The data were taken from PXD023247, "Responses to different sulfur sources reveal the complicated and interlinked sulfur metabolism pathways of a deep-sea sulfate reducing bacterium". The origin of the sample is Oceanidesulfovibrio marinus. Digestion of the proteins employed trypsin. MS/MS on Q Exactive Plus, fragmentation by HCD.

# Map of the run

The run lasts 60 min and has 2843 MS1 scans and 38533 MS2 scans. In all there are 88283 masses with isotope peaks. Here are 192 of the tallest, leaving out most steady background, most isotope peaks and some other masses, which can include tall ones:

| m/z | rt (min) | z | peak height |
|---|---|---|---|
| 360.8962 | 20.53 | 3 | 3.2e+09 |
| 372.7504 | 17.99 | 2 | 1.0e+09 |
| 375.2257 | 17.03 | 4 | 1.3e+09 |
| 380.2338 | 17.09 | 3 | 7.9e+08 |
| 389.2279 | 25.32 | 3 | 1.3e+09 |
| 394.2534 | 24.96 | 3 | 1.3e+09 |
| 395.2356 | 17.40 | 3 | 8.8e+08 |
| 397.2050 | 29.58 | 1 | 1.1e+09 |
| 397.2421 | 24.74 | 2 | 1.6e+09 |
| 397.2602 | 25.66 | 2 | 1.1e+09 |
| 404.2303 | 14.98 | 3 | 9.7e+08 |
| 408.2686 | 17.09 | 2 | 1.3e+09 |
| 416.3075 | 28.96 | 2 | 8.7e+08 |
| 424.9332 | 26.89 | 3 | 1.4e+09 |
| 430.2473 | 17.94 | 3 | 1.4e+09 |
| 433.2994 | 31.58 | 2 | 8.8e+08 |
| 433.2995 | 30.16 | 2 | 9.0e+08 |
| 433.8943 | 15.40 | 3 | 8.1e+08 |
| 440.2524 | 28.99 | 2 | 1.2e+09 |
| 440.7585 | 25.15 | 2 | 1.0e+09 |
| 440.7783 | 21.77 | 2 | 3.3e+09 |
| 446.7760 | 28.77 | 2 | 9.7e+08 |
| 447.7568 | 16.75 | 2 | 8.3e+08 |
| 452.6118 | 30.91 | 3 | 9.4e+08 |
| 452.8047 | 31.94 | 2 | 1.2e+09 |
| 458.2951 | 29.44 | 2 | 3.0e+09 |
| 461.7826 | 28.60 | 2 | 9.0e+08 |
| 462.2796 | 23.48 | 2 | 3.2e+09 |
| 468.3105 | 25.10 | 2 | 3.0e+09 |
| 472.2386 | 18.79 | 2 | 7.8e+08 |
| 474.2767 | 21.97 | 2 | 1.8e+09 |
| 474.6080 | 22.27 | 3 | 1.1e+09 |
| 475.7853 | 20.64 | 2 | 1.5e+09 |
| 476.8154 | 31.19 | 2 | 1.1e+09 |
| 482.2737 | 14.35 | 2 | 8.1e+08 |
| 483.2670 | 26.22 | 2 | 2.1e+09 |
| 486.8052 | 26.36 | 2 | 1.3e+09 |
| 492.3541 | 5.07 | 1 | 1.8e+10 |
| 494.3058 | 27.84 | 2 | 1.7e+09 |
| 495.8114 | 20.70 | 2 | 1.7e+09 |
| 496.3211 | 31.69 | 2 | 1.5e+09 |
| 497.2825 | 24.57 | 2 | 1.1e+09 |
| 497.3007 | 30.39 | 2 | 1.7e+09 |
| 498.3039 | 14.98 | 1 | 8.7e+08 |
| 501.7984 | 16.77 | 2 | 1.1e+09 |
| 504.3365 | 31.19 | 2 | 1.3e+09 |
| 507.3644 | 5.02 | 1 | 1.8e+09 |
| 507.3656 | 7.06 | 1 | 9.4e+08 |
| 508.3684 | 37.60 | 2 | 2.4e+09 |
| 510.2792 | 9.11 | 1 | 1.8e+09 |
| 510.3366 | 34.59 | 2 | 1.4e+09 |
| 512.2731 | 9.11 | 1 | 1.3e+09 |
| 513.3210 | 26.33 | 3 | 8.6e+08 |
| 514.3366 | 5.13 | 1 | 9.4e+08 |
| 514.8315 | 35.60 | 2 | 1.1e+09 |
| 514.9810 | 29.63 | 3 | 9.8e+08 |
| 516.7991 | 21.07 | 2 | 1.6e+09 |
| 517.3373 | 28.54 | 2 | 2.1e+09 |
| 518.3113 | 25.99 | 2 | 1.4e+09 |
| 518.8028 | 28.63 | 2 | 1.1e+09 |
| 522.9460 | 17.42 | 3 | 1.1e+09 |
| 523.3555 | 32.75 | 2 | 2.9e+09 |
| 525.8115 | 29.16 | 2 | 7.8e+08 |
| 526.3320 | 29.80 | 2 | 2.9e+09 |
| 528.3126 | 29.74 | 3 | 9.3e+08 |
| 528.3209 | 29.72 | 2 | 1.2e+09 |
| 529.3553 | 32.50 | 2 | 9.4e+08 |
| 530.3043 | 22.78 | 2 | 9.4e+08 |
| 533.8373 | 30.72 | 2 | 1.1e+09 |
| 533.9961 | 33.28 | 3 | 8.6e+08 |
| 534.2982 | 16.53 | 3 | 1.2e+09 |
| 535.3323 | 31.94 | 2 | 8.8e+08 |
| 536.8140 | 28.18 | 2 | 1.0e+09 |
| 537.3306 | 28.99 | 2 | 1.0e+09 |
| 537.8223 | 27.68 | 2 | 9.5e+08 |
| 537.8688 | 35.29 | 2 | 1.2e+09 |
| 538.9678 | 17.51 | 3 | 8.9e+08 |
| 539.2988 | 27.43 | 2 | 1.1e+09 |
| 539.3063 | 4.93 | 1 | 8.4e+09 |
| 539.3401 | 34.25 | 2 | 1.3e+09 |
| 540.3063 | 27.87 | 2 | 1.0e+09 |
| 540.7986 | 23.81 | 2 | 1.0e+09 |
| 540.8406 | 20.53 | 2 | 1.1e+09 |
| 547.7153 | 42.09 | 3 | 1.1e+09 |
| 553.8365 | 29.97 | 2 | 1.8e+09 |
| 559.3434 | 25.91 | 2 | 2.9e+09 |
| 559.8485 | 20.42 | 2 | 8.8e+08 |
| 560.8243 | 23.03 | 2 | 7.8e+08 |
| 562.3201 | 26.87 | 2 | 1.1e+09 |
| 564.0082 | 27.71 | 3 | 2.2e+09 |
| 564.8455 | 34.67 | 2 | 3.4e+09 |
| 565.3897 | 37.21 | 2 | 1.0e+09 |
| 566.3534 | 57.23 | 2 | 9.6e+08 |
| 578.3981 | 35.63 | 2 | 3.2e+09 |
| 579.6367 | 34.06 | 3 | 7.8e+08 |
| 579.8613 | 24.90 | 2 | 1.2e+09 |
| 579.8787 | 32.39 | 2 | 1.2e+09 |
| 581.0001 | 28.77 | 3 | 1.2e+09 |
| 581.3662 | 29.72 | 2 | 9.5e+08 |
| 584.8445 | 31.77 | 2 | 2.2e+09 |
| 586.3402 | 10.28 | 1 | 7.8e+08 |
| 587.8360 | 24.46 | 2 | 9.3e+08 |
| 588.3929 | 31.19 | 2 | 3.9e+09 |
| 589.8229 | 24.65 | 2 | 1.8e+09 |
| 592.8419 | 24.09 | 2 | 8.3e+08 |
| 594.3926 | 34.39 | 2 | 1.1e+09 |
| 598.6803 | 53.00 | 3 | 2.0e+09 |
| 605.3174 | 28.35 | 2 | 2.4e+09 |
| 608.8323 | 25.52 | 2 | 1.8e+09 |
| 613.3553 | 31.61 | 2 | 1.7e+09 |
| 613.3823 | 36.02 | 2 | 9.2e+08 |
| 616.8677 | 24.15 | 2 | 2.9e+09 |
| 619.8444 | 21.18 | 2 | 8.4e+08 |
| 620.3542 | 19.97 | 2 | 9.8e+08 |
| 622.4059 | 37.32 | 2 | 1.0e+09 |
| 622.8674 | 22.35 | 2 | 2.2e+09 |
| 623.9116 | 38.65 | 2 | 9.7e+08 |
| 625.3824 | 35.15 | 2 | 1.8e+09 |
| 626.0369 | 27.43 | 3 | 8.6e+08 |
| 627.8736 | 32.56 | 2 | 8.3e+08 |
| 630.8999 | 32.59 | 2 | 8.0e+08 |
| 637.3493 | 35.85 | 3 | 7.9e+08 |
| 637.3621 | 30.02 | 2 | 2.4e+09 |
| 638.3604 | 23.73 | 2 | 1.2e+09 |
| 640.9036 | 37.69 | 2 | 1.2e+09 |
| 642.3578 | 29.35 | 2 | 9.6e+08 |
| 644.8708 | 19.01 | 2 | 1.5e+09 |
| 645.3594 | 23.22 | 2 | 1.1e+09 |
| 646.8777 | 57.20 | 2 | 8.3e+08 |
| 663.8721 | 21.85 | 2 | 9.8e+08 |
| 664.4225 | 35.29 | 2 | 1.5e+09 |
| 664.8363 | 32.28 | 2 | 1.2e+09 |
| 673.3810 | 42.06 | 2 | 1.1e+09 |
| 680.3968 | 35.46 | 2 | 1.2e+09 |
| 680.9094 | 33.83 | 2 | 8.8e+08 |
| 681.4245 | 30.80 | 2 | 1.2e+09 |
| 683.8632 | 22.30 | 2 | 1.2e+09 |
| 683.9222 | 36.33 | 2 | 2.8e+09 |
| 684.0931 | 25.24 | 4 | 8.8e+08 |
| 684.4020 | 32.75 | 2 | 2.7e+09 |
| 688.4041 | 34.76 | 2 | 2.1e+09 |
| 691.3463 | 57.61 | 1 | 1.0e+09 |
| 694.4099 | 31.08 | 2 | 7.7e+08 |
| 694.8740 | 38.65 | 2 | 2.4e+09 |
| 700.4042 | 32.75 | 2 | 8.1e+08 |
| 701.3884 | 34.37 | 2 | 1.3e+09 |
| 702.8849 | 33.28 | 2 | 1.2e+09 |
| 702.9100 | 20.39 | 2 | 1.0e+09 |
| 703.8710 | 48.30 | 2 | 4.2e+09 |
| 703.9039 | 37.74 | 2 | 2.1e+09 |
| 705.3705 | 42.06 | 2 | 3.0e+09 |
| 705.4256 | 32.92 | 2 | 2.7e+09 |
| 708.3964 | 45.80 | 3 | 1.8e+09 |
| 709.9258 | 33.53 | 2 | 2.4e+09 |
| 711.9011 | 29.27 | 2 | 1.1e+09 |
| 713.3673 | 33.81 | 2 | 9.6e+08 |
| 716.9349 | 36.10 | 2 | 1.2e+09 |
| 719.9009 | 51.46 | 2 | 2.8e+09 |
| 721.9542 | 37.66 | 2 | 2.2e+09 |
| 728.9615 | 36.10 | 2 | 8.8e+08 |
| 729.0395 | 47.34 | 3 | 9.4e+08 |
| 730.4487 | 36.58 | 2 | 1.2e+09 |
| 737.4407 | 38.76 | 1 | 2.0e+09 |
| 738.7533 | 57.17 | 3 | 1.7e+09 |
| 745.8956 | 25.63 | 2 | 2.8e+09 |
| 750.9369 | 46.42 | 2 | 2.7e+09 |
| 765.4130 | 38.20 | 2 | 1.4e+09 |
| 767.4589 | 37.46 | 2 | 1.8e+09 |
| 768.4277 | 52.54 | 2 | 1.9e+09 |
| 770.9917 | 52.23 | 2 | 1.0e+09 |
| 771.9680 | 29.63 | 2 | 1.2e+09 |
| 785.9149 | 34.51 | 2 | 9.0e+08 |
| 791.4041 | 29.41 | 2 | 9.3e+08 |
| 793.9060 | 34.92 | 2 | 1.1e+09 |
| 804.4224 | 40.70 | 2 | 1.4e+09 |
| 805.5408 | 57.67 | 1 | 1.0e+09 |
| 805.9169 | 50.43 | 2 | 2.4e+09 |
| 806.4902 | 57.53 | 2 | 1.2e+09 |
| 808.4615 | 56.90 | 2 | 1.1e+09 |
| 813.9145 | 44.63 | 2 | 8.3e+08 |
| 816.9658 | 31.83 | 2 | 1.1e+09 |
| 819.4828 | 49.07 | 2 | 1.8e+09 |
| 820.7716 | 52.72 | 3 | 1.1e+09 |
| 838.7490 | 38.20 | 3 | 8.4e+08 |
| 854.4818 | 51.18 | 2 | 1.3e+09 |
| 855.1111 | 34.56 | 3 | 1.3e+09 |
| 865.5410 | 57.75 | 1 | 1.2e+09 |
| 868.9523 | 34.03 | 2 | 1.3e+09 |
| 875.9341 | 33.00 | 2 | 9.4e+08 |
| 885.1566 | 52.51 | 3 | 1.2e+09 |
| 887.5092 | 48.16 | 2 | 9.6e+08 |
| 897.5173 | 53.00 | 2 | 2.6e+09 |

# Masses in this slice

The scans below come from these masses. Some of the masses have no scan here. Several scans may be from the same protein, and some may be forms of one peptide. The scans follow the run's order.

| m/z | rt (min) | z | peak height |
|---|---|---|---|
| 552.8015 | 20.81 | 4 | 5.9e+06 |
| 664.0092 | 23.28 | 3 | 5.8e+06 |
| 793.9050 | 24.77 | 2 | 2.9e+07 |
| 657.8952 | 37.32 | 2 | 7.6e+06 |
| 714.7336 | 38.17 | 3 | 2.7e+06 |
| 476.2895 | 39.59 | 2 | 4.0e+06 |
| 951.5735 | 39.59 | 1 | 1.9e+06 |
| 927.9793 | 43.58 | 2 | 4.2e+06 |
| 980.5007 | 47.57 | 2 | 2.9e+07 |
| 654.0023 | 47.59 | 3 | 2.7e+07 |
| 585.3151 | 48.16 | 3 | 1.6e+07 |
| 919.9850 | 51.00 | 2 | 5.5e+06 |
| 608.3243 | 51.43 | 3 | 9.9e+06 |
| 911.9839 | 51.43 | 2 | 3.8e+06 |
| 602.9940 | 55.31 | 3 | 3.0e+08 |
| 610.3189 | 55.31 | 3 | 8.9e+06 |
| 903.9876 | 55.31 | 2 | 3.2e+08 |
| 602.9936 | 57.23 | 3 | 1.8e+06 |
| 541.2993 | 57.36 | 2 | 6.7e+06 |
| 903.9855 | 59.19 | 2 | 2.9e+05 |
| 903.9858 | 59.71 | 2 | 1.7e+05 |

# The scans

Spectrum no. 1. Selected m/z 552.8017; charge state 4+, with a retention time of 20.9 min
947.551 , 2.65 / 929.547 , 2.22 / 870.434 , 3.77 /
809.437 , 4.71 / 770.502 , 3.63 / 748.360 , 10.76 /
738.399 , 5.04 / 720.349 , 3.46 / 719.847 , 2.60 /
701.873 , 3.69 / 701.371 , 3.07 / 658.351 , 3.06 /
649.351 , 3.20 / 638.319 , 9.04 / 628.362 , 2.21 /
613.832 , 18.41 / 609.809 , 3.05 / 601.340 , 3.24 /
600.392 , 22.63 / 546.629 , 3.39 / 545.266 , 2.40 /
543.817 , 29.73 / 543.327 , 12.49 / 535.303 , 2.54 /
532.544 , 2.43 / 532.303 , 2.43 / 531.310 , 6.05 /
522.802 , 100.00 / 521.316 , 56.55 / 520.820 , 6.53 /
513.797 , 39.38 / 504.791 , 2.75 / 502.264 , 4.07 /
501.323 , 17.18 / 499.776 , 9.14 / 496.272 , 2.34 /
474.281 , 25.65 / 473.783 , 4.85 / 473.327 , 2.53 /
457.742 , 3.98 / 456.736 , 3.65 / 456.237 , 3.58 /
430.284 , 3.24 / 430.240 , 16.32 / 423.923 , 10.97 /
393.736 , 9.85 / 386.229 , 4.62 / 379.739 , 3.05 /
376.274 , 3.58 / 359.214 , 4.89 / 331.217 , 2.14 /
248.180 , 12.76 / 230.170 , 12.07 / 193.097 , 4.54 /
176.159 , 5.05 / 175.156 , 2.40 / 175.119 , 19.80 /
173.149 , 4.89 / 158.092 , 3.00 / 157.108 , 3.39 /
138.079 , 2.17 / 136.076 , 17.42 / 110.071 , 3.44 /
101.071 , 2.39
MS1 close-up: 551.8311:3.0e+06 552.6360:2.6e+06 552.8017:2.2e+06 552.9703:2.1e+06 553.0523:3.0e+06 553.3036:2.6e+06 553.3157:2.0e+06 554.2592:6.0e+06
Best hit: [TMT6plex]-TVAVIGYGSQGHAHAQNLR, very high, 99%
Source protein: Ketol-acid reductoisomerase (NADP(+)) (ilvC, A0A6P1ZGI2)
Labelled peaks: 101.071 is Imm-Q; 110.071 is Imm-H; 136.076 is Imm-Y; 157.108 is y1-H2O; 158.092 is y1-NH3; 175.119 is y1; 230.170 is tag ion; 331.217 is b1; 430.284 is b2; 473.327 is a3; 501.323 is b3; 502.264 is y9++; 600.392 is b4; 601.340 is y5; 609.809 is y11++; 638.319 is y12++; 719.847 is y13++; 720.349 is y13++ isotope; 738.399 is y6; 748.360 is y14++; 770.502 is b6; 809.437 is y7

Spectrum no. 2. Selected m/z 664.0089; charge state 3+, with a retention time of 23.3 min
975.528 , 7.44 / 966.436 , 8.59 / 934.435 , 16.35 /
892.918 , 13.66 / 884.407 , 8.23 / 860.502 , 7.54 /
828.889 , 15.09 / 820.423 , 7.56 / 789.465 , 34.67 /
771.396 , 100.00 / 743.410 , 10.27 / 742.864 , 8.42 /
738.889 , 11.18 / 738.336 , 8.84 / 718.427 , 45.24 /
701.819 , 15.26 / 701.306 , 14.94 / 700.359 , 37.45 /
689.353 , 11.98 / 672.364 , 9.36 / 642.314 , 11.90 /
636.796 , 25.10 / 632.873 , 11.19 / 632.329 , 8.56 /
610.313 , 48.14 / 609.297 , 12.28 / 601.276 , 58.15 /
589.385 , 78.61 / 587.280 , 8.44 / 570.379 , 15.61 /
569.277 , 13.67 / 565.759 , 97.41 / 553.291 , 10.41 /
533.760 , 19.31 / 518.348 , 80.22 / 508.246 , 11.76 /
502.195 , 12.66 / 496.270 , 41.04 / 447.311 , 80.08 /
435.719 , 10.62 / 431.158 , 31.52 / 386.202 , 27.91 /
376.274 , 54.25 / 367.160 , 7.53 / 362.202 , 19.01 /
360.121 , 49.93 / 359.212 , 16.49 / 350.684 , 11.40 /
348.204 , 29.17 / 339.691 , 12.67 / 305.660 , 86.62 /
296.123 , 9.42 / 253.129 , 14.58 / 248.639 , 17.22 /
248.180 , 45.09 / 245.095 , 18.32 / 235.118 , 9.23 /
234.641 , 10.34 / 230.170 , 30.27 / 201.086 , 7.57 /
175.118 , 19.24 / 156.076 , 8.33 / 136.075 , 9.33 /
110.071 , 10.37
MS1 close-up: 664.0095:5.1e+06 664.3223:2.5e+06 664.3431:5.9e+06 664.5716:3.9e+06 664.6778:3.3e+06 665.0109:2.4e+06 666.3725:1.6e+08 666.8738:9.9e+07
Best hit: [TMT6plex]-EHGFAPM[Oxidation]DAAEAAAK[TMT6plex], very high, 99%
Source protein: Ketol-acid reductoisomerase (NADP(+)) (ilvC, A0A6P1ZGI2)
Labelled peaks: 110.071 is Imm-H; 201.086 is internal AE; 230.170 is tag ion; 245.095 is internal PM[Oxidation]; 248.639 is b2++; 350.684 is b4++; 359.212 is b1; 360.121 is internal PM[Oxidation]D; 376.274 is y1; 386.202 is b5++; 431.158 is internal APM[Oxidation]D; 447.311 is y2; 496.270 is b2; 502.195 is internal PM[Oxidation]DAA; 508.246 is b7++; 518.348 is y3; 553.291 is b3; 565.759 is b8++; 589.385 is y4; 601.276 is b9++; 610.313 is y10++; 636.796 is b10++; 672.364 is a4; 700.359 is b4; 718.427 is y5; 771.396 is b5; 789.465 is y6; 860.502 is y7; 975.528 is y8

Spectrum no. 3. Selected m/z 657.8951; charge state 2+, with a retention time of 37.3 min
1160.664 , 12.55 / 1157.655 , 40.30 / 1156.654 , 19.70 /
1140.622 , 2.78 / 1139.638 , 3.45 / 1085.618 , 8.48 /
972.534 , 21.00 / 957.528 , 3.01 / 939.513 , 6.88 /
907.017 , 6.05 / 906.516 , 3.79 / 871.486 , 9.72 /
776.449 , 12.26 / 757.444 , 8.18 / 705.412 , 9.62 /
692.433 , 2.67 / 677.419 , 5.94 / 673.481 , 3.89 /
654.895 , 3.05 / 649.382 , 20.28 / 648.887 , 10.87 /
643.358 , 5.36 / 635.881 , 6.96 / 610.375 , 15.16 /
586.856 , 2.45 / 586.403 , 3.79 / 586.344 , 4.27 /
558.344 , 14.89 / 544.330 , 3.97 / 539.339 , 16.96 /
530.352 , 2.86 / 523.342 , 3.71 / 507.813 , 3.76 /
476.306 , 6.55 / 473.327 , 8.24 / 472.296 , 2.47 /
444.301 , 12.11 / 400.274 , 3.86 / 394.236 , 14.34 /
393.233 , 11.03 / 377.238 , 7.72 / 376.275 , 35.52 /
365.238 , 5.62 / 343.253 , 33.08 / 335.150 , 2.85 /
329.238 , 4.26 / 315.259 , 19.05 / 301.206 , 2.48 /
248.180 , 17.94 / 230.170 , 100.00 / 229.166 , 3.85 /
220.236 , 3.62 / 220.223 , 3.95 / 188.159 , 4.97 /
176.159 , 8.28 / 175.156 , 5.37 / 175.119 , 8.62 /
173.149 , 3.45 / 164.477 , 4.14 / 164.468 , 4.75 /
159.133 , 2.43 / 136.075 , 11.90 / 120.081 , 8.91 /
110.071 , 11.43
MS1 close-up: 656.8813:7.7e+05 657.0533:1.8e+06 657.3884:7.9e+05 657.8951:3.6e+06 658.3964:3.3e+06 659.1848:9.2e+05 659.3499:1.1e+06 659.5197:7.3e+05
Best hit: [TMT6plex]-LTNFAYK[TMT6plex], very high, 99%
Source protein: DUF2254 domain-containing protein (E8L03_10495, A0ABX6NGI4)
Labelled peaks: 120.081 is Imm-F; 136.075 is Imm-Y; 230.170 is tag ion; 315.259 is a1; 343.253 is b1; 376.275 is y1; 444.301 is b2; 530.352 is a3; 539.339 is y2; 558.344 is b3; 610.375 is y3; 648.887 is precursor-H2O++; 649.382 is precursor-NH3++; 677.419 is a4; 705.412 is b4; 757.444 is y4; 776.449 is b5; 871.486 is y5; 939.513 is b6; 972.534 is y6

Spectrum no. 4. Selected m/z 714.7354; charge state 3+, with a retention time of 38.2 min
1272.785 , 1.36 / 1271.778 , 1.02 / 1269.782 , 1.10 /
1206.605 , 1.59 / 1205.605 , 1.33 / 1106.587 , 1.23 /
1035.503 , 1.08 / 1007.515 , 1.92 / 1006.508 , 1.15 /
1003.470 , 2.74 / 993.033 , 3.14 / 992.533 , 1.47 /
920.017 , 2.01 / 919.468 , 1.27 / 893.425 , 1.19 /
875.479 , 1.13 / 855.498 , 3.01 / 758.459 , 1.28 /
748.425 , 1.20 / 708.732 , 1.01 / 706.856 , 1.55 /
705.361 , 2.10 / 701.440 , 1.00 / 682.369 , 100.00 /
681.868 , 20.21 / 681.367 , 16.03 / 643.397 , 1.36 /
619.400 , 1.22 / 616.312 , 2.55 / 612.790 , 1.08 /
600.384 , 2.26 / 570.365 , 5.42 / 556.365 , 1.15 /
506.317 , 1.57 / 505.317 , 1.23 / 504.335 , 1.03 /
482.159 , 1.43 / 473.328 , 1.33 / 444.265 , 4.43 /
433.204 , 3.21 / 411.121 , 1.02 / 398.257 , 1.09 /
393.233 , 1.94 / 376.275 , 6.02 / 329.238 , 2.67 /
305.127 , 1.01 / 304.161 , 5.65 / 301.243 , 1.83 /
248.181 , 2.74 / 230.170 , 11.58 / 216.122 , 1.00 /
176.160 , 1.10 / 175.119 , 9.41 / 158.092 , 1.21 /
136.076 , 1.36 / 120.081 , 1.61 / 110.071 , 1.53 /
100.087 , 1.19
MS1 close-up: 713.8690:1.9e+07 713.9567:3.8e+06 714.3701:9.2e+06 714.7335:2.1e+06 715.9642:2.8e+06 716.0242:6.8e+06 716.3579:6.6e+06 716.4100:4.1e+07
Best hit: [TMT6plex]-YILYK[TMT6plex]PGSLTDEER, very high, 99%
Source protein: HD domain-containing protein (DQK91_13800, A0A6P1ZEQ1)
Labelled peaks: 136.076 is Imm-Y; 158.092 is y1-NH3; 175.119 is y1; 230.170 is tag ion; 304.161 is y2; 393.233 is b1; 433.204 is y3; 506.317 is b2; 570.365 is b5++; 619.400 is b3; 708.732 is precursor-H2O+++; 855.498 is b11++; 875.479 is y13++; 920.017 is b12++; 1003.470 is y9

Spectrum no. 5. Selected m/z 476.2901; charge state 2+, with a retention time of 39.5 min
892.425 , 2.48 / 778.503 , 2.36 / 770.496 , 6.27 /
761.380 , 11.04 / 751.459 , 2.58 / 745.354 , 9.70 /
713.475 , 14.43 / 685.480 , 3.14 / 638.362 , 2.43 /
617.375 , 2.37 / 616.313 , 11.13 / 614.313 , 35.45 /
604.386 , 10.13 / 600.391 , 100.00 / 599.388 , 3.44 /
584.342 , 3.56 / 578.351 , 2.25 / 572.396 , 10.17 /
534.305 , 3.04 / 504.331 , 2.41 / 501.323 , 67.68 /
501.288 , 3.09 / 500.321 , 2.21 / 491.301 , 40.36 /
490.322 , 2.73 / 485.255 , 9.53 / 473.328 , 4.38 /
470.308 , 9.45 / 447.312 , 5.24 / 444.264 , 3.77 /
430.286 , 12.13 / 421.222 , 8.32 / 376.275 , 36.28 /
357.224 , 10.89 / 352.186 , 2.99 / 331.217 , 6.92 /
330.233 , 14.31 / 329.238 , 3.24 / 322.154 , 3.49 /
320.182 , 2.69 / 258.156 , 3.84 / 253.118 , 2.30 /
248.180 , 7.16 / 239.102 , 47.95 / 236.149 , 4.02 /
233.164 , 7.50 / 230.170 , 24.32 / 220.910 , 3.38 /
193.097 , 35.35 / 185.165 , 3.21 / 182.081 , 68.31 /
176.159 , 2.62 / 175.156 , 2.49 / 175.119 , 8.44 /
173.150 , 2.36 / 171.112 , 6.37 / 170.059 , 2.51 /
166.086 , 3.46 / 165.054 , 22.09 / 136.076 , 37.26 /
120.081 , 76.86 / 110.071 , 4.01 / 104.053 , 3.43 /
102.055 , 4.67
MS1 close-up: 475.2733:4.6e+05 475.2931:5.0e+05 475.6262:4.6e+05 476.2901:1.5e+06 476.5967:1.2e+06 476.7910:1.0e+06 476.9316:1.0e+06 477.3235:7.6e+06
Compared with scan 1, the neutral mass is about 1256.61 Da lighter. Shared peaks include scan 1's b1, b2, b3, b4 and b6.
Best hit: [TMT6plex]-TVAVIGY, very high, 98%
Source protein: Ketol-acid reductoisomerase (NADP(+)) (ilvC, A0A6P1ZGI2)
Labelled peaks: 136.076 is Imm-Y; 171.112 is internal VA; 182.081 is y1; 230.170 is tag ion; 239.102 is y2; 331.217 is b1; 352.186 is y3; 430.286 is b2; 473.328 is a3; 501.323 is b3; 572.396 is a4; 600.391 is b4; 685.480 is a5; 713.475 is b5; 770.496 is b6

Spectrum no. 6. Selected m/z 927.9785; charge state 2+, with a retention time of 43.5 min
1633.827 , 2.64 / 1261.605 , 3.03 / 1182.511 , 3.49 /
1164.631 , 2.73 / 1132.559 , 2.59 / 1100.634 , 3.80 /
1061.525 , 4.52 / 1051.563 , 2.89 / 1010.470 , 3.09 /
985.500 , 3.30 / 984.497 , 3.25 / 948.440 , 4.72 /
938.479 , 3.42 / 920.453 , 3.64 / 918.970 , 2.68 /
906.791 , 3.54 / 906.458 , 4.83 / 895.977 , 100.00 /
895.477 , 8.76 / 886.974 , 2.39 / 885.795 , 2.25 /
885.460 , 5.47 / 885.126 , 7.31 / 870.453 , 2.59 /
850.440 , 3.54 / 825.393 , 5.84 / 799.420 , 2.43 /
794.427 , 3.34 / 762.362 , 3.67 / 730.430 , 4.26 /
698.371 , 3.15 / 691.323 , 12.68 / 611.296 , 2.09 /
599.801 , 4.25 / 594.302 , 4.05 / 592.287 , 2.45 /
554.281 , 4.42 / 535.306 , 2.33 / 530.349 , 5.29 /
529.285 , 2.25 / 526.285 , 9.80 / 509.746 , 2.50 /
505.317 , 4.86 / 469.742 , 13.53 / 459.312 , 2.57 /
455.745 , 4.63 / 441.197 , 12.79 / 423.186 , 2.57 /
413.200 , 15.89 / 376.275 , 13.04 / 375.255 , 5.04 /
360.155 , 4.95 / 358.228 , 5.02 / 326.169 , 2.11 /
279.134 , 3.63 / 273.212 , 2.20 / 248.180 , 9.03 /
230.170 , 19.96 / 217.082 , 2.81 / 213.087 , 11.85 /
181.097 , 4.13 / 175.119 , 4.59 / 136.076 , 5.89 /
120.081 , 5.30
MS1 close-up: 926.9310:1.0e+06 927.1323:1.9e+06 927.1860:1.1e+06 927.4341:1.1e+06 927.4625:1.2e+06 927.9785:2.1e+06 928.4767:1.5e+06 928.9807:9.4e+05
Best hit: [TMT6plex]-QW[Dioxidation]DAWIAEAM[Oxidation]K[TMT6plex], low, 40%; or another sequence or form, low, 60%
Source protein: Glycine betaine/L-proline ABC transporter substrate-binding protein ProX (proX, A0A6P1ZF96), if the peptide is right
Labelled peaks: 230.170 is tag ion; 358.228 is b1; 376.275 is y1; 459.312 is y2-CH4SO; 530.349 is y3-CH4SO; 691.323 is b3; 730.430 is y5-CH4SO; 762.362 is b4; 794.427 is y5; 895.977 is precursor-CH4SO++; 918.970 is precursor-H2O++; 948.440 is b5; 1061.525 is b6; 1100.634 is y8-CH4SO; 1132.559 is b7; 1164.631 is y8; 1261.605 is b8

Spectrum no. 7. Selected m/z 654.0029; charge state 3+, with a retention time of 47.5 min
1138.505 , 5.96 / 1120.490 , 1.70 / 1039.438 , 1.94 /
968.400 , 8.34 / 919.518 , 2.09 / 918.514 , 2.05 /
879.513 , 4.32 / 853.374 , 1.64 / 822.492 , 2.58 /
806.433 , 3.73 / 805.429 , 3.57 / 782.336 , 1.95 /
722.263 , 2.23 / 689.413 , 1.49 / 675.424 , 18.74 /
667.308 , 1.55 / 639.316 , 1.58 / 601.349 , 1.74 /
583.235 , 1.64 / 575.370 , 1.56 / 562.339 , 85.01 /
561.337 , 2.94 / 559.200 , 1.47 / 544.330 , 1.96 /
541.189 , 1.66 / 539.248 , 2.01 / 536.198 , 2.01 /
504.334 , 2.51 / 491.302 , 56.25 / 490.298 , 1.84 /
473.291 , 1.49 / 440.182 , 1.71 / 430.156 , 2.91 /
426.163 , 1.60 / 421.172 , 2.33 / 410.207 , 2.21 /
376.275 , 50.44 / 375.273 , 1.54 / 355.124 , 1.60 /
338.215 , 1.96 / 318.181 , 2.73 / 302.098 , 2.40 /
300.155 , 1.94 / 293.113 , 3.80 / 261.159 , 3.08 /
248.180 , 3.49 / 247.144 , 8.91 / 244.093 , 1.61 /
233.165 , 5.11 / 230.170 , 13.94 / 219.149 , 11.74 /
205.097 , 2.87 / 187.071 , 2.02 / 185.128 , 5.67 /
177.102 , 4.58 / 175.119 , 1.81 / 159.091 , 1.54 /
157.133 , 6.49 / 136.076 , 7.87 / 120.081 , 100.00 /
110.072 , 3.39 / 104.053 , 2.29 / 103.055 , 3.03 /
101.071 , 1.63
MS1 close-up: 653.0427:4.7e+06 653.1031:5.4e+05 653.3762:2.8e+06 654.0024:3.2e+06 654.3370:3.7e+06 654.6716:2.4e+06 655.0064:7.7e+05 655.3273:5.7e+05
Best hit: VFYEQDADLGFLADK[TMT6plex], very high, 99%
Source protein: Ketol-acid reductoisomerase (NADP(+)) (ilvC, A0A6P1ZGI2)
Labelled peaks: 101.071 is Imm-Q; 120.081 is Imm-F; 136.076 is Imm-Y; 157.133 is internal LA-CO; 177.102 is internal GF-CO; 185.128 is internal LA; 187.071 is internal DA; 205.097 is internal GF; 219.149 is a2; 230.170 is tag ion; 233.165 is internal FL-CO; 244.093 is internal QD; 247.144 is b2; 261.159 is internal FL; 293.113 is internal YE; 300.155 is internal ADL; 302.098 is internal DAD; 318.181 is internal LGF; 338.215 is y4++; 376.275 is y1; 410.207 is b3; 421.172 is internal YEQ; 430.156 is internal QDAD; 440.182 is internal FYE; 473.291 is y2-H2O; 491.302 is y2; 536.198 is internal YEQD; 539.248 is b4; 544.330 is y3-H2O; 562.339 is y3; 639.316 is a5; 667.308 is b5; 675.424 is y4; 782.336 is b6; 822.492 is y5; 853.374 is b7; 879.513 is y6; 968.400 is b8; 1120.490 is b10-H2O; 1138.505 is b10

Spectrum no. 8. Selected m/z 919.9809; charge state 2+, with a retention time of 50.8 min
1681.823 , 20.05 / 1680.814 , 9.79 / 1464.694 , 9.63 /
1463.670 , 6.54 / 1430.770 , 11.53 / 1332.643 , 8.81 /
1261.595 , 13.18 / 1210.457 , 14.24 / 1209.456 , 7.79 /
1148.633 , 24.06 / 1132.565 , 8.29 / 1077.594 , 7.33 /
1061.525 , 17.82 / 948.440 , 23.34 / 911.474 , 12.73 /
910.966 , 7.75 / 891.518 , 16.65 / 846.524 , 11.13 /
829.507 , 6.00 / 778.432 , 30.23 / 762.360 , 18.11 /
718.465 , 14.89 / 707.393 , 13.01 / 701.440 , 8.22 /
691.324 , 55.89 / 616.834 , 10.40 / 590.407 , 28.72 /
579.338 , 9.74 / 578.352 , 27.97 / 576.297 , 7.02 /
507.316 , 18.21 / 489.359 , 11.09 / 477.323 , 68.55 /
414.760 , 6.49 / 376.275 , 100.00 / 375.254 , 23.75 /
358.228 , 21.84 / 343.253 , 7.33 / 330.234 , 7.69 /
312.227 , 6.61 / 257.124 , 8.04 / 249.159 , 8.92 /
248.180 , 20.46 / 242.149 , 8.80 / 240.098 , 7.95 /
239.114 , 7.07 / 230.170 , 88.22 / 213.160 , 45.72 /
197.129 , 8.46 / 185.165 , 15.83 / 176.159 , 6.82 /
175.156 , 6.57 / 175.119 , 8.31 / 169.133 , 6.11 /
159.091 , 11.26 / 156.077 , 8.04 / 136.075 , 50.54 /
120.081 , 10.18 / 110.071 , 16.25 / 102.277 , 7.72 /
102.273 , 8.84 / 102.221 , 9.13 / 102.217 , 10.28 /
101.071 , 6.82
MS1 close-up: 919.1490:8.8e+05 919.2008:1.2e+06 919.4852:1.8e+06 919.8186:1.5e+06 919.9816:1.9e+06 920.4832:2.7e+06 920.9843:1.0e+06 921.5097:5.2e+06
Best hit: [TMT6plex]-QW[Dioxidation]DAWIAEAMK[TMT6plex], high, 90%
Source protein: Glycine betaine/L-proline ABC transporter substrate-binding protein ProX (proX, A0A6P1ZF96)
Labelled peaks: 101.071 is Imm-Q; 159.091 is Imm-W; 230.170 is tag ion; 330.234 is a1; 358.228 is b1; 376.275 is y1; 507.316 is y2; 576.297 is b2; 578.352 is y3; 691.324 is b3; 707.393 is y4; 762.360 is b4; 778.432 is y5; 891.518 is y6; 910.966 is precursor-H2O++; 911.474 is precursor-H2O++ isotope; 948.440 is b5; 1061.525 is b6; 1077.594 is y7; 1132.565 is b7; 1148.633 is y8; 1261.595 is b8; 1332.643 is b9; 1463.670 is b10; 1464.694 is y10-NH3

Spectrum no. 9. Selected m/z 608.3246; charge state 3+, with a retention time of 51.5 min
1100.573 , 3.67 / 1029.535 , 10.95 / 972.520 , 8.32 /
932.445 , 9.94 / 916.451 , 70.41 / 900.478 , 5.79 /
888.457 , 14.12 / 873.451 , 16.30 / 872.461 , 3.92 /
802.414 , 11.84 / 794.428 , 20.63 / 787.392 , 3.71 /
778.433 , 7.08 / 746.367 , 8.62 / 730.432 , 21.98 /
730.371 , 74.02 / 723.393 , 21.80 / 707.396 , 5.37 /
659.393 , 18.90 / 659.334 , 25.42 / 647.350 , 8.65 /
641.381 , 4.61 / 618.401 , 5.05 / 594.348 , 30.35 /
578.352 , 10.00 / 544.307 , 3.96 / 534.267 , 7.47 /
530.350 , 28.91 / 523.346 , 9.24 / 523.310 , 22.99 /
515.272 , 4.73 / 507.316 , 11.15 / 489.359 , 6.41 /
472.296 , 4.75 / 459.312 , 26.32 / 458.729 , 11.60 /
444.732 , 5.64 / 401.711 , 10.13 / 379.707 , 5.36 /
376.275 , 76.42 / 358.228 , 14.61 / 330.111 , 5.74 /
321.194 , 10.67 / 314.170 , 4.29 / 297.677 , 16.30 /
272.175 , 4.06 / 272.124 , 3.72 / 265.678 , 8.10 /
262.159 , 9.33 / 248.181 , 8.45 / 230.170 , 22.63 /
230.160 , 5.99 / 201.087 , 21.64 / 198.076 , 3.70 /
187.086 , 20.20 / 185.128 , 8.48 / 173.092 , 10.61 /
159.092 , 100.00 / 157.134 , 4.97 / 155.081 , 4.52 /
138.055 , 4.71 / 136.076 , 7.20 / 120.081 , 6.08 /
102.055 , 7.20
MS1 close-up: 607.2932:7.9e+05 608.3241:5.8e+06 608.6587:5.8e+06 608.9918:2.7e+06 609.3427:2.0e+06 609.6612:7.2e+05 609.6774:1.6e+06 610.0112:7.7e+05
Best hit: [TMT6plex]-QWDAWIAEAM[Oxidation]K[TMT6plex], very high, 99%
Source protein: Glycine betaine/L-proline ABC transporter substrate-binding protein ProX (proX, A0A6P1ZF96)
Labelled peaks: 102.055 is Imm-E; 157.134 is internal IA-CO; 159.092 is Imm-W; 173.092 is internal AE-CO; 185.128 is internal IA; 201.087 is internal AE; 230.160 is y2-CH4SO++; 230.170 is tag ion; 262.159 is y2++; 265.678 is y3-CH4SO++; 272.124 is internal AEA; 297.677 is y3++; 314.170 is internal IAE; 358.228 is b1; 376.275 is y1; 459.312 is y2-CH4SO; 523.310 is y2; 530.350 is y3-CH4SO; 544.307 is b2; 594.348 is y3; 659.334 is b3; 659.393 is y4-CH4SO; 723.393 is y4; 730.371 is b4; 730.432 is y5-CH4SO; 794.428 is y5; 888.457 is a5; 916.451 is b5; 1029.535 is b6; 1100.573 is b7

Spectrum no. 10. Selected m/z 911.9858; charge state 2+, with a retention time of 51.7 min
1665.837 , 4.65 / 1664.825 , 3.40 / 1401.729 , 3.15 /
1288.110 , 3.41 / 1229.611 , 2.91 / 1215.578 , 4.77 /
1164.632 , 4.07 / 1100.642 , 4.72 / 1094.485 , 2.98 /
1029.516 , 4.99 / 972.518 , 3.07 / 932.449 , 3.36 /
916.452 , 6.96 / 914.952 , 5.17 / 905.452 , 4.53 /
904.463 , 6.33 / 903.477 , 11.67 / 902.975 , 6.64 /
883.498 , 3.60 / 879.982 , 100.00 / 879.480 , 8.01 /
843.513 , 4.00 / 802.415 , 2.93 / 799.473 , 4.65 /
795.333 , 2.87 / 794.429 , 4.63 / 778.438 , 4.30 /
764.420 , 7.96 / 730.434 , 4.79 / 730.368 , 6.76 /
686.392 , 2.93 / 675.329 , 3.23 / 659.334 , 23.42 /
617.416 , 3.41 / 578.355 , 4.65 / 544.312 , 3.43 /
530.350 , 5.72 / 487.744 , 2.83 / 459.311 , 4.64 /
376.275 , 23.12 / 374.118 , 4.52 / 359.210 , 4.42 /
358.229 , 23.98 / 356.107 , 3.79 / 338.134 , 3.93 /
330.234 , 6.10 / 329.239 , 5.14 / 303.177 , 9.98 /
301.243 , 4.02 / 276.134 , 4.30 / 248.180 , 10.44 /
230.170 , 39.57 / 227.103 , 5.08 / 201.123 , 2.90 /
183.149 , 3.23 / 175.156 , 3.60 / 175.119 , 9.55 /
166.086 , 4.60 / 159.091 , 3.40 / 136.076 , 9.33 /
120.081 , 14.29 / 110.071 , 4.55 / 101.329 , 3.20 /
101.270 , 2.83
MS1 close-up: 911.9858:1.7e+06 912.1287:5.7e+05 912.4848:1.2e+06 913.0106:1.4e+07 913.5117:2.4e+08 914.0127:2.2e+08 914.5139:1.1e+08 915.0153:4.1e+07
Same neutral mass as scan 9, in a different charge state and at about the same time. Recurring here: scan 9's b1, b2, b3, b4, b5, y1 and y5.
Best hit: [TMT6plex]-QWDAWIAEAM[Oxidation]K[TMT6plex], very high, 99%
Source protein: Glycine betaine/L-proline ABC transporter substrate-binding protein ProX (proX, A0A6P1ZF96)
Labelled peaks: 159.091 is Imm-W; 230.170 is tag ion; 330.234 is a1; 358.229 is b1; 376.275 is y1; 459.311 is y2-CH4SO; 530.350 is y3-CH4SO; 544.312 is b2; 659.334 is b3; 730.368 is b4; 730.434 is y5-CH4SO; 794.429 is y5; 843.513 is y6-CH4SO; 879.982 is precursor-CH4SO++; 902.975 is precursor-H2O++; 903.477 is precursor-NH3++; 916.452 is b5; 1164.632 is y8; 1229.611 is b8; 1401.729 is y10-CH4SO

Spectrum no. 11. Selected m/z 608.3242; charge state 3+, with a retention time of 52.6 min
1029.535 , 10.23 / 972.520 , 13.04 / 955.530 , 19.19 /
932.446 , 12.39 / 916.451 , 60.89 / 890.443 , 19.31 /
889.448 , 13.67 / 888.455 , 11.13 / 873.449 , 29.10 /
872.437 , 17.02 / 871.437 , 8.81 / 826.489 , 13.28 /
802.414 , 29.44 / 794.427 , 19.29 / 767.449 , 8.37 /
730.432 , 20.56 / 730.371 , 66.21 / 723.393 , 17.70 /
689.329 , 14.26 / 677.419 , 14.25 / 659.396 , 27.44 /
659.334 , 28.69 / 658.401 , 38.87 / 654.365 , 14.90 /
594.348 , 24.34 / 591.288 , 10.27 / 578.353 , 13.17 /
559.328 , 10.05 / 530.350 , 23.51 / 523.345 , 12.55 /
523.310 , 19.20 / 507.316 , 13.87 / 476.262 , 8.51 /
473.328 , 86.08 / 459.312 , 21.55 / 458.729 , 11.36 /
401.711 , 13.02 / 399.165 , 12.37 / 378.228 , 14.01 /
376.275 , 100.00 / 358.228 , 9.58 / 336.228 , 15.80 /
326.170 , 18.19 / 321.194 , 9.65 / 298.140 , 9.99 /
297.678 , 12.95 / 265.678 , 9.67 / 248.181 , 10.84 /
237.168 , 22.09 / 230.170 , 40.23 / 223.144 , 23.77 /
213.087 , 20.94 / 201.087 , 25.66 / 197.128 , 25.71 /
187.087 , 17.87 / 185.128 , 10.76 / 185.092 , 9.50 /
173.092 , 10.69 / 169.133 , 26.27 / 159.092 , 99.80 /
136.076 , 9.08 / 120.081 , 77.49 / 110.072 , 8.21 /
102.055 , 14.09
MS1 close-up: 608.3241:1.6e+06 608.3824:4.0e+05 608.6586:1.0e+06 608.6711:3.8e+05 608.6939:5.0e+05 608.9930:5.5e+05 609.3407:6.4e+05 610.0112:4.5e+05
The same precursor as scan 9. Shared peaks include scan 9's b5, b6, y1, y2, y3, y3++, y4 and y5.
Best hit: [TMT6plex]-QWDAWIAEAM[Oxidation]K[TMT6plex], very high, 99%
Source protein: Glycine betaine/L-proline ABC transporter substrate-binding protein ProX (proX, A0A6P1ZF96)
Labelled peaks: 102.055 is Imm-E; 159.092 is Imm-W; 230.170 is tag ion; 265.678 is y3-CH4SO++; 297.678 is y3++; 358.228 is b1; 376.275 is y1; 459.312 is y2-CH4SO; 523.310 is y2; 530.350 is y3-CH4SO; 594.348 is y3; 659.334 is b3; 659.396 is y4-CH4SO; 723.393 is y4; 730.371 is b4; 730.432 is y5-CH4SO; 794.427 is y5; 888.455 is a5; 916.451 is b5; 1029.535 is b6

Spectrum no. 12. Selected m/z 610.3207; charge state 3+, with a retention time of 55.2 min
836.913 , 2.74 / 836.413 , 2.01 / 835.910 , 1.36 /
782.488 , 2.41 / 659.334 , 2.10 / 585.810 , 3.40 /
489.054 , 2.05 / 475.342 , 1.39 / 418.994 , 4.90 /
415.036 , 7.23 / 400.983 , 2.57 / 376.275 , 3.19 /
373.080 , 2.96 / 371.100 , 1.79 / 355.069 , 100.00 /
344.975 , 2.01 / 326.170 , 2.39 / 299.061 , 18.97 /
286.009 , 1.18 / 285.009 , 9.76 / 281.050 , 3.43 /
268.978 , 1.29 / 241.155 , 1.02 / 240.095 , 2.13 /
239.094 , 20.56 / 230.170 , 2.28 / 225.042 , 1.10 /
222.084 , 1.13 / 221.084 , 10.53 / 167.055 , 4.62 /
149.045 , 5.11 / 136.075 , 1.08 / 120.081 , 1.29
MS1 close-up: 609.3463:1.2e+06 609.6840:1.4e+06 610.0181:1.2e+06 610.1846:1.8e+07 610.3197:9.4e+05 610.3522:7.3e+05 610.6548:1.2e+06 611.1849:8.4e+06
Best hit: no peptide assigned

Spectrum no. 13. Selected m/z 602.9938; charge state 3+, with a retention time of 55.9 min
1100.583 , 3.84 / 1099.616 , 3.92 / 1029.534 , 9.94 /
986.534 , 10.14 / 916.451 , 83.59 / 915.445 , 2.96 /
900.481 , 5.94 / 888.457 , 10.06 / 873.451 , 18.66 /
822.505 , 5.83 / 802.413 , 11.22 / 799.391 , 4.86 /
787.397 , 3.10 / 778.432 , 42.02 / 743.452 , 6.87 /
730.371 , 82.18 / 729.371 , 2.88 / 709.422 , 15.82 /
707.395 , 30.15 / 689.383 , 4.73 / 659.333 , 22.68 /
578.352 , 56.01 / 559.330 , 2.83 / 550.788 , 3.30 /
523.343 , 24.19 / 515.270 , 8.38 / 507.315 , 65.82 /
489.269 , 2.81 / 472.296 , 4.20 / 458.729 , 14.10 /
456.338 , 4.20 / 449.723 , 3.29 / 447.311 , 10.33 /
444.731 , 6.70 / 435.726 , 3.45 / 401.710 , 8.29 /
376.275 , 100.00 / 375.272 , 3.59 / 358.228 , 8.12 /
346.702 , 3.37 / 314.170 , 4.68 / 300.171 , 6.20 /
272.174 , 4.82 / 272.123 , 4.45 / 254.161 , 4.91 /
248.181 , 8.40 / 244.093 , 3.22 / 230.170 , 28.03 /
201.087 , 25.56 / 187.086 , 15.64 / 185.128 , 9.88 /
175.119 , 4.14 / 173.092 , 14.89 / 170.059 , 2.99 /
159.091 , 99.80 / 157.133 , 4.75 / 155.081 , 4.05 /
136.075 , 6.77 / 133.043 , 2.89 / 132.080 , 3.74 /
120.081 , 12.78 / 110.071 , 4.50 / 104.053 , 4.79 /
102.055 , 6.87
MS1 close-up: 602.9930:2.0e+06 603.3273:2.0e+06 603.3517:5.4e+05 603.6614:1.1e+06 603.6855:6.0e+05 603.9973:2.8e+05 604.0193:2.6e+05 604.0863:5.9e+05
Compared with scan 11, the neutral mass is about 15.99 Da lighter. Shared peaks include scan 11's b1, b3, b4, b5, b6 and y1. Shifted by that mass: that scan's y2 to 507.315, y3 to 578.352, y4 to 707.395, y5 to 778.432.
Best hit: [TMT6plex]-QWDAWIAEAMK[TMT6plex], very high, 99%
Source protein: Glycine betaine/L-proline ABC transporter substrate-binding protein ProX (proX, A0A6P1ZF96)
Labelled peaks: 102.055 is Imm-E; 104.053 is Imm-M; 157.133 is internal IA-CO; 159.091 is Imm-W; 173.092 is internal AE-CO; 185.128 is internal IA; 201.087 is internal AE; 230.170 is tag ion; 254.161 is y2++; 272.123 is internal AEA; 272.174 is internal WI-CO; 300.171 is internal WI; 314.170 is internal IAE; 358.228 is b1; 376.275 is y1; 507.315 is y2; 578.352 is y3; 659.333 is b3; 689.383 is y4-H2O; 707.395 is y4; 730.371 is b4; 778.432 is y5; 888.457 is a5; 916.451 is b5; 1029.534 is b6

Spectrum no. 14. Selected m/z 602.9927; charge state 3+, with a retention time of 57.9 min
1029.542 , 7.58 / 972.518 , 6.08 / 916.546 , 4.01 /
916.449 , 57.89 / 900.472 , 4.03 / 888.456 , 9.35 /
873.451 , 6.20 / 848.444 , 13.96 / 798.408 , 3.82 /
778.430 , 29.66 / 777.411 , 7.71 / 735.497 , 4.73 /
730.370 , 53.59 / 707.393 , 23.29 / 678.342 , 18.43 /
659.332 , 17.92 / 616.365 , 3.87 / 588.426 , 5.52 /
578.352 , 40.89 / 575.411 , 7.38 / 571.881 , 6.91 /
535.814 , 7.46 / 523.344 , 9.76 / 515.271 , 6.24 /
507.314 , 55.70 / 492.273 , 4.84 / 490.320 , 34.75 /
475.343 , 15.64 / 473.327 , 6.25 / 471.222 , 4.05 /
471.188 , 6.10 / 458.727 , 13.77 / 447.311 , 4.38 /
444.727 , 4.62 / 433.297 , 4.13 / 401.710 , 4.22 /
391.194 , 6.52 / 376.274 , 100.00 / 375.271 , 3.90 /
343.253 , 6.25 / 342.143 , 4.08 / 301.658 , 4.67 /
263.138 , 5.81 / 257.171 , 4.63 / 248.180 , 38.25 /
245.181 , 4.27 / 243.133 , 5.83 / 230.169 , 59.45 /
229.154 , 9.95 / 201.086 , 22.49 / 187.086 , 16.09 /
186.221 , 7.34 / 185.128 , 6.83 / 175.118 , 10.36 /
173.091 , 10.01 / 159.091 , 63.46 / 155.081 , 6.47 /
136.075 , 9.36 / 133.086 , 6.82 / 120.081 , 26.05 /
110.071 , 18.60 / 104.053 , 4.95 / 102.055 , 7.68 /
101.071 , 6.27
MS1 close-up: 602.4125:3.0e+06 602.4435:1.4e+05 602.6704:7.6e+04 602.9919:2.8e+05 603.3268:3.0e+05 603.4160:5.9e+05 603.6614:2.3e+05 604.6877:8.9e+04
Same precursor as scan 13, but 2 min later. Shared peaks include that scan's b3, b4, b5, y1, y2, y3, y4 and y5.
Best hit: [TMT6plex]-QWDAWIAEAMK[TMT6plex], very high, 99%
Source protein: Glycine betaine/L-proline ABC transporter substrate-binding protein ProX (proX, A0A6P1ZF96)
Labelled peaks: 101.071 is Imm-Q; 102.055 is Imm-E; 104.053 is Imm-M; 159.091 is Imm-W; 173.091 is internal AE-CO; 185.128 is internal IA; 201.086 is internal AE; 230.169 is tag ion; 376.274 is y1; 507.314 is y2; 578.352 is y3; 659.332 is b3; 707.393 is y4; 730.370 is b4; 778.430 is y5; 888.456 is a5; 916.449 is b5

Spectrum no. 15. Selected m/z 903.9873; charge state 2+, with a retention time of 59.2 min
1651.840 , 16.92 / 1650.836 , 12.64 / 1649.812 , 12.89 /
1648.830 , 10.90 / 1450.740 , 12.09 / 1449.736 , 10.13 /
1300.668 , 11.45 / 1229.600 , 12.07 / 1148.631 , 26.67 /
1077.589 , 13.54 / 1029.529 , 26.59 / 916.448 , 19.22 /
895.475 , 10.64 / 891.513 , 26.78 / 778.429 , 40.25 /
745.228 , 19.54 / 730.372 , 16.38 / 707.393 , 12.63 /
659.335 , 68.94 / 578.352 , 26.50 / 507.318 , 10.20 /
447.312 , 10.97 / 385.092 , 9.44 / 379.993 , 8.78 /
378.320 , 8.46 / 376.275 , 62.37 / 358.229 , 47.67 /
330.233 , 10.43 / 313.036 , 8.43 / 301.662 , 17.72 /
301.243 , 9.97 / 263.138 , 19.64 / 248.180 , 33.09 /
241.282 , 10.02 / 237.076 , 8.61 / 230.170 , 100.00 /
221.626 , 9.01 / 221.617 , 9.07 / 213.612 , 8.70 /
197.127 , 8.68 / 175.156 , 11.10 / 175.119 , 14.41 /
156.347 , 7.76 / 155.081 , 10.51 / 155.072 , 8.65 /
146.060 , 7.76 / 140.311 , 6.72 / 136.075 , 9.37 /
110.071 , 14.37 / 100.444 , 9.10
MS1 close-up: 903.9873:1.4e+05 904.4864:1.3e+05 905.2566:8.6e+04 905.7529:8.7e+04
The same neutral mass as scan 13, in a different charge state, but 3 min later. Recurring here: scan 13's b4, b5, b6, y1, y2, y3, y4 and y5.
Best hit: [TMT6plex]-QWDAWIAEAMK[TMT6plex], very high, 99%
Source protein: Glycine betaine/L-proline ABC transporter substrate-binding protein ProX (proX, A0A6P1ZF96)
Labelled peaks: 230.170 is tag ion; 330.233 is a1; 358.229 is b1; 376.275 is y1; 507.318 is y2; 578.352 is y3; 659.335 is b3; 707.393 is y4; 730.372 is b4; 778.429 is y5; 891.513 is y6; 895.475 is precursor-NH3++; 916.448 is b5; 1029.529 is b6; 1077.589 is y7; 1148.631 is y8; 1229.600 is b8; 1300.668 is b9; 1449.736 is y10; 1450.740 is y10 isotope

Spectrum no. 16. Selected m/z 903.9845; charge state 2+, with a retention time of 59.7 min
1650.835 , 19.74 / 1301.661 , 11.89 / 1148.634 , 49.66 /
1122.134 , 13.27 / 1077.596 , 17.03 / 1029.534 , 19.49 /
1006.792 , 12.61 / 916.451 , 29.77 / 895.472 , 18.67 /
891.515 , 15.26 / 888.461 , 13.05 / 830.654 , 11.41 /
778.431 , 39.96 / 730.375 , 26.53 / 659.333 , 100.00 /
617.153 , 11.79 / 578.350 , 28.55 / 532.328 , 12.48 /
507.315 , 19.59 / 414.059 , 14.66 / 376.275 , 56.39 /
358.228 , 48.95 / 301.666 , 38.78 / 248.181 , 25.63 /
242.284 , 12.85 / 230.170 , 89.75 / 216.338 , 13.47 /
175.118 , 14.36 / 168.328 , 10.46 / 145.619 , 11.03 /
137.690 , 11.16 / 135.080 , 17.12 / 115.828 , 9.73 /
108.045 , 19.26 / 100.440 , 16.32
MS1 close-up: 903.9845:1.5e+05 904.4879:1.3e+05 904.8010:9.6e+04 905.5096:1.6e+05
The same neutral mass as scan 14, at another charge, but 2 min later. Recurring here: that scan's b3, b4, b5, y1, y2, y3 and y5.
Best hit: [TMT6plex]-QWDAWIAEAMK[TMT6plex], very high, 99%
Source protein: Glycine betaine/L-proline ABC transporter substrate-binding protein ProX (proX, A0A6P1ZF96)
Labelled peaks: 230.170 is tag ion; 358.228 is b1; 376.275 is y1; 507.315 is y2; 578.350 is y3; 659.333 is b3; 730.375 is b4; 778.431 is y5; 888.461 is a5; 891.515 is y6; 895.472 is precursor-NH3++; 916.451 is b5; 1029.534 is b6; 1077.596 is y7; 1148.634 is y8

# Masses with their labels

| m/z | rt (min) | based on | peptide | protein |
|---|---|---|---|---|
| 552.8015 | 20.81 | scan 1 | [TMT6plex]-TVAVIGYGSQGHAHAQNLR | ilvC |
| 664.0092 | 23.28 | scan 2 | [TMT6plex]-EHGFAPM[Oxidation]DAAEAAAK[TMT6plex] | ilvC |
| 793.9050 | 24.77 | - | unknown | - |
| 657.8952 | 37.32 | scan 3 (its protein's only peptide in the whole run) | [TMT6plex]-LTNFAYK[TMT6plex] | DUF2254 domain-containing protein (A0ABX6NGI4) (rests on one peptide) |
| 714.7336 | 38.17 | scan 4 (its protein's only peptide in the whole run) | [TMT6plex]-YILYK[TMT6plex]PGSLTDEER | HD domain-containing protein (A0A6P1ZEQ1) (rests on one peptide) |
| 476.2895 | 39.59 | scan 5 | [TMT6plex]-TVAVIGY | ilvC |
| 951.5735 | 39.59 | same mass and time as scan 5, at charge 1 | [TMT6plex]-TVAVIGY | ilvC |
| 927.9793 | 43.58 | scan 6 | [TMT6plex]-QW[Dioxidation]DAWIAEAM[Oxidation]K[TMT6plex] (only a guess) | proX, if the peptide is right |
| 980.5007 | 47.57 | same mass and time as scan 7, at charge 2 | VFYEQDADLGFLADK[TMT6plex] | ilvC |
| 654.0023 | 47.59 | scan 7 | VFYEQDADLGFLADK[TMT6plex] | ilvC |
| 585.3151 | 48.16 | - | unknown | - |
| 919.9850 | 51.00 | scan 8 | [TMT6plex]-QW[Dioxidation]DAWIAEAMK[TMT6plex] | proX |
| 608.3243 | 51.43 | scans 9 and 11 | [TMT6plex]-QWDAWIAEAM[Oxidation]K[TMT6plex] | proX |
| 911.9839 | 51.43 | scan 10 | [TMT6plex]-QWDAWIAEAM[Oxidation]K[TMT6plex] | proX |
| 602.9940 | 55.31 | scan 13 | [TMT6plex]-QWDAWIAEAMK[TMT6plex] | proX |
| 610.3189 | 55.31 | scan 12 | unknown | - |
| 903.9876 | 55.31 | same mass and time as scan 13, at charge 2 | [TMT6plex]-QWDAWIAEAMK[TMT6plex] | proX |
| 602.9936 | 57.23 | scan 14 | [TMT6plex]-QWDAWIAEAMK[TMT6plex] | proX |
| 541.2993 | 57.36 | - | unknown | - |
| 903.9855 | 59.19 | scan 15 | [TMT6plex]-QWDAWIAEAMK[TMT6plex] | proX |
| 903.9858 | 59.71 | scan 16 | [TMT6plex]-QWDAWIAEAMK[TMT6plex] | proX |

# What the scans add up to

- Scans 1, 2, 5 and 7: 4 peptides of Ketol-acid reductoisomerase (NADP(+)) (ilvC, A0A6P1ZGI2). These scans cover residues 3-36 and 58-72 of its 328 residues.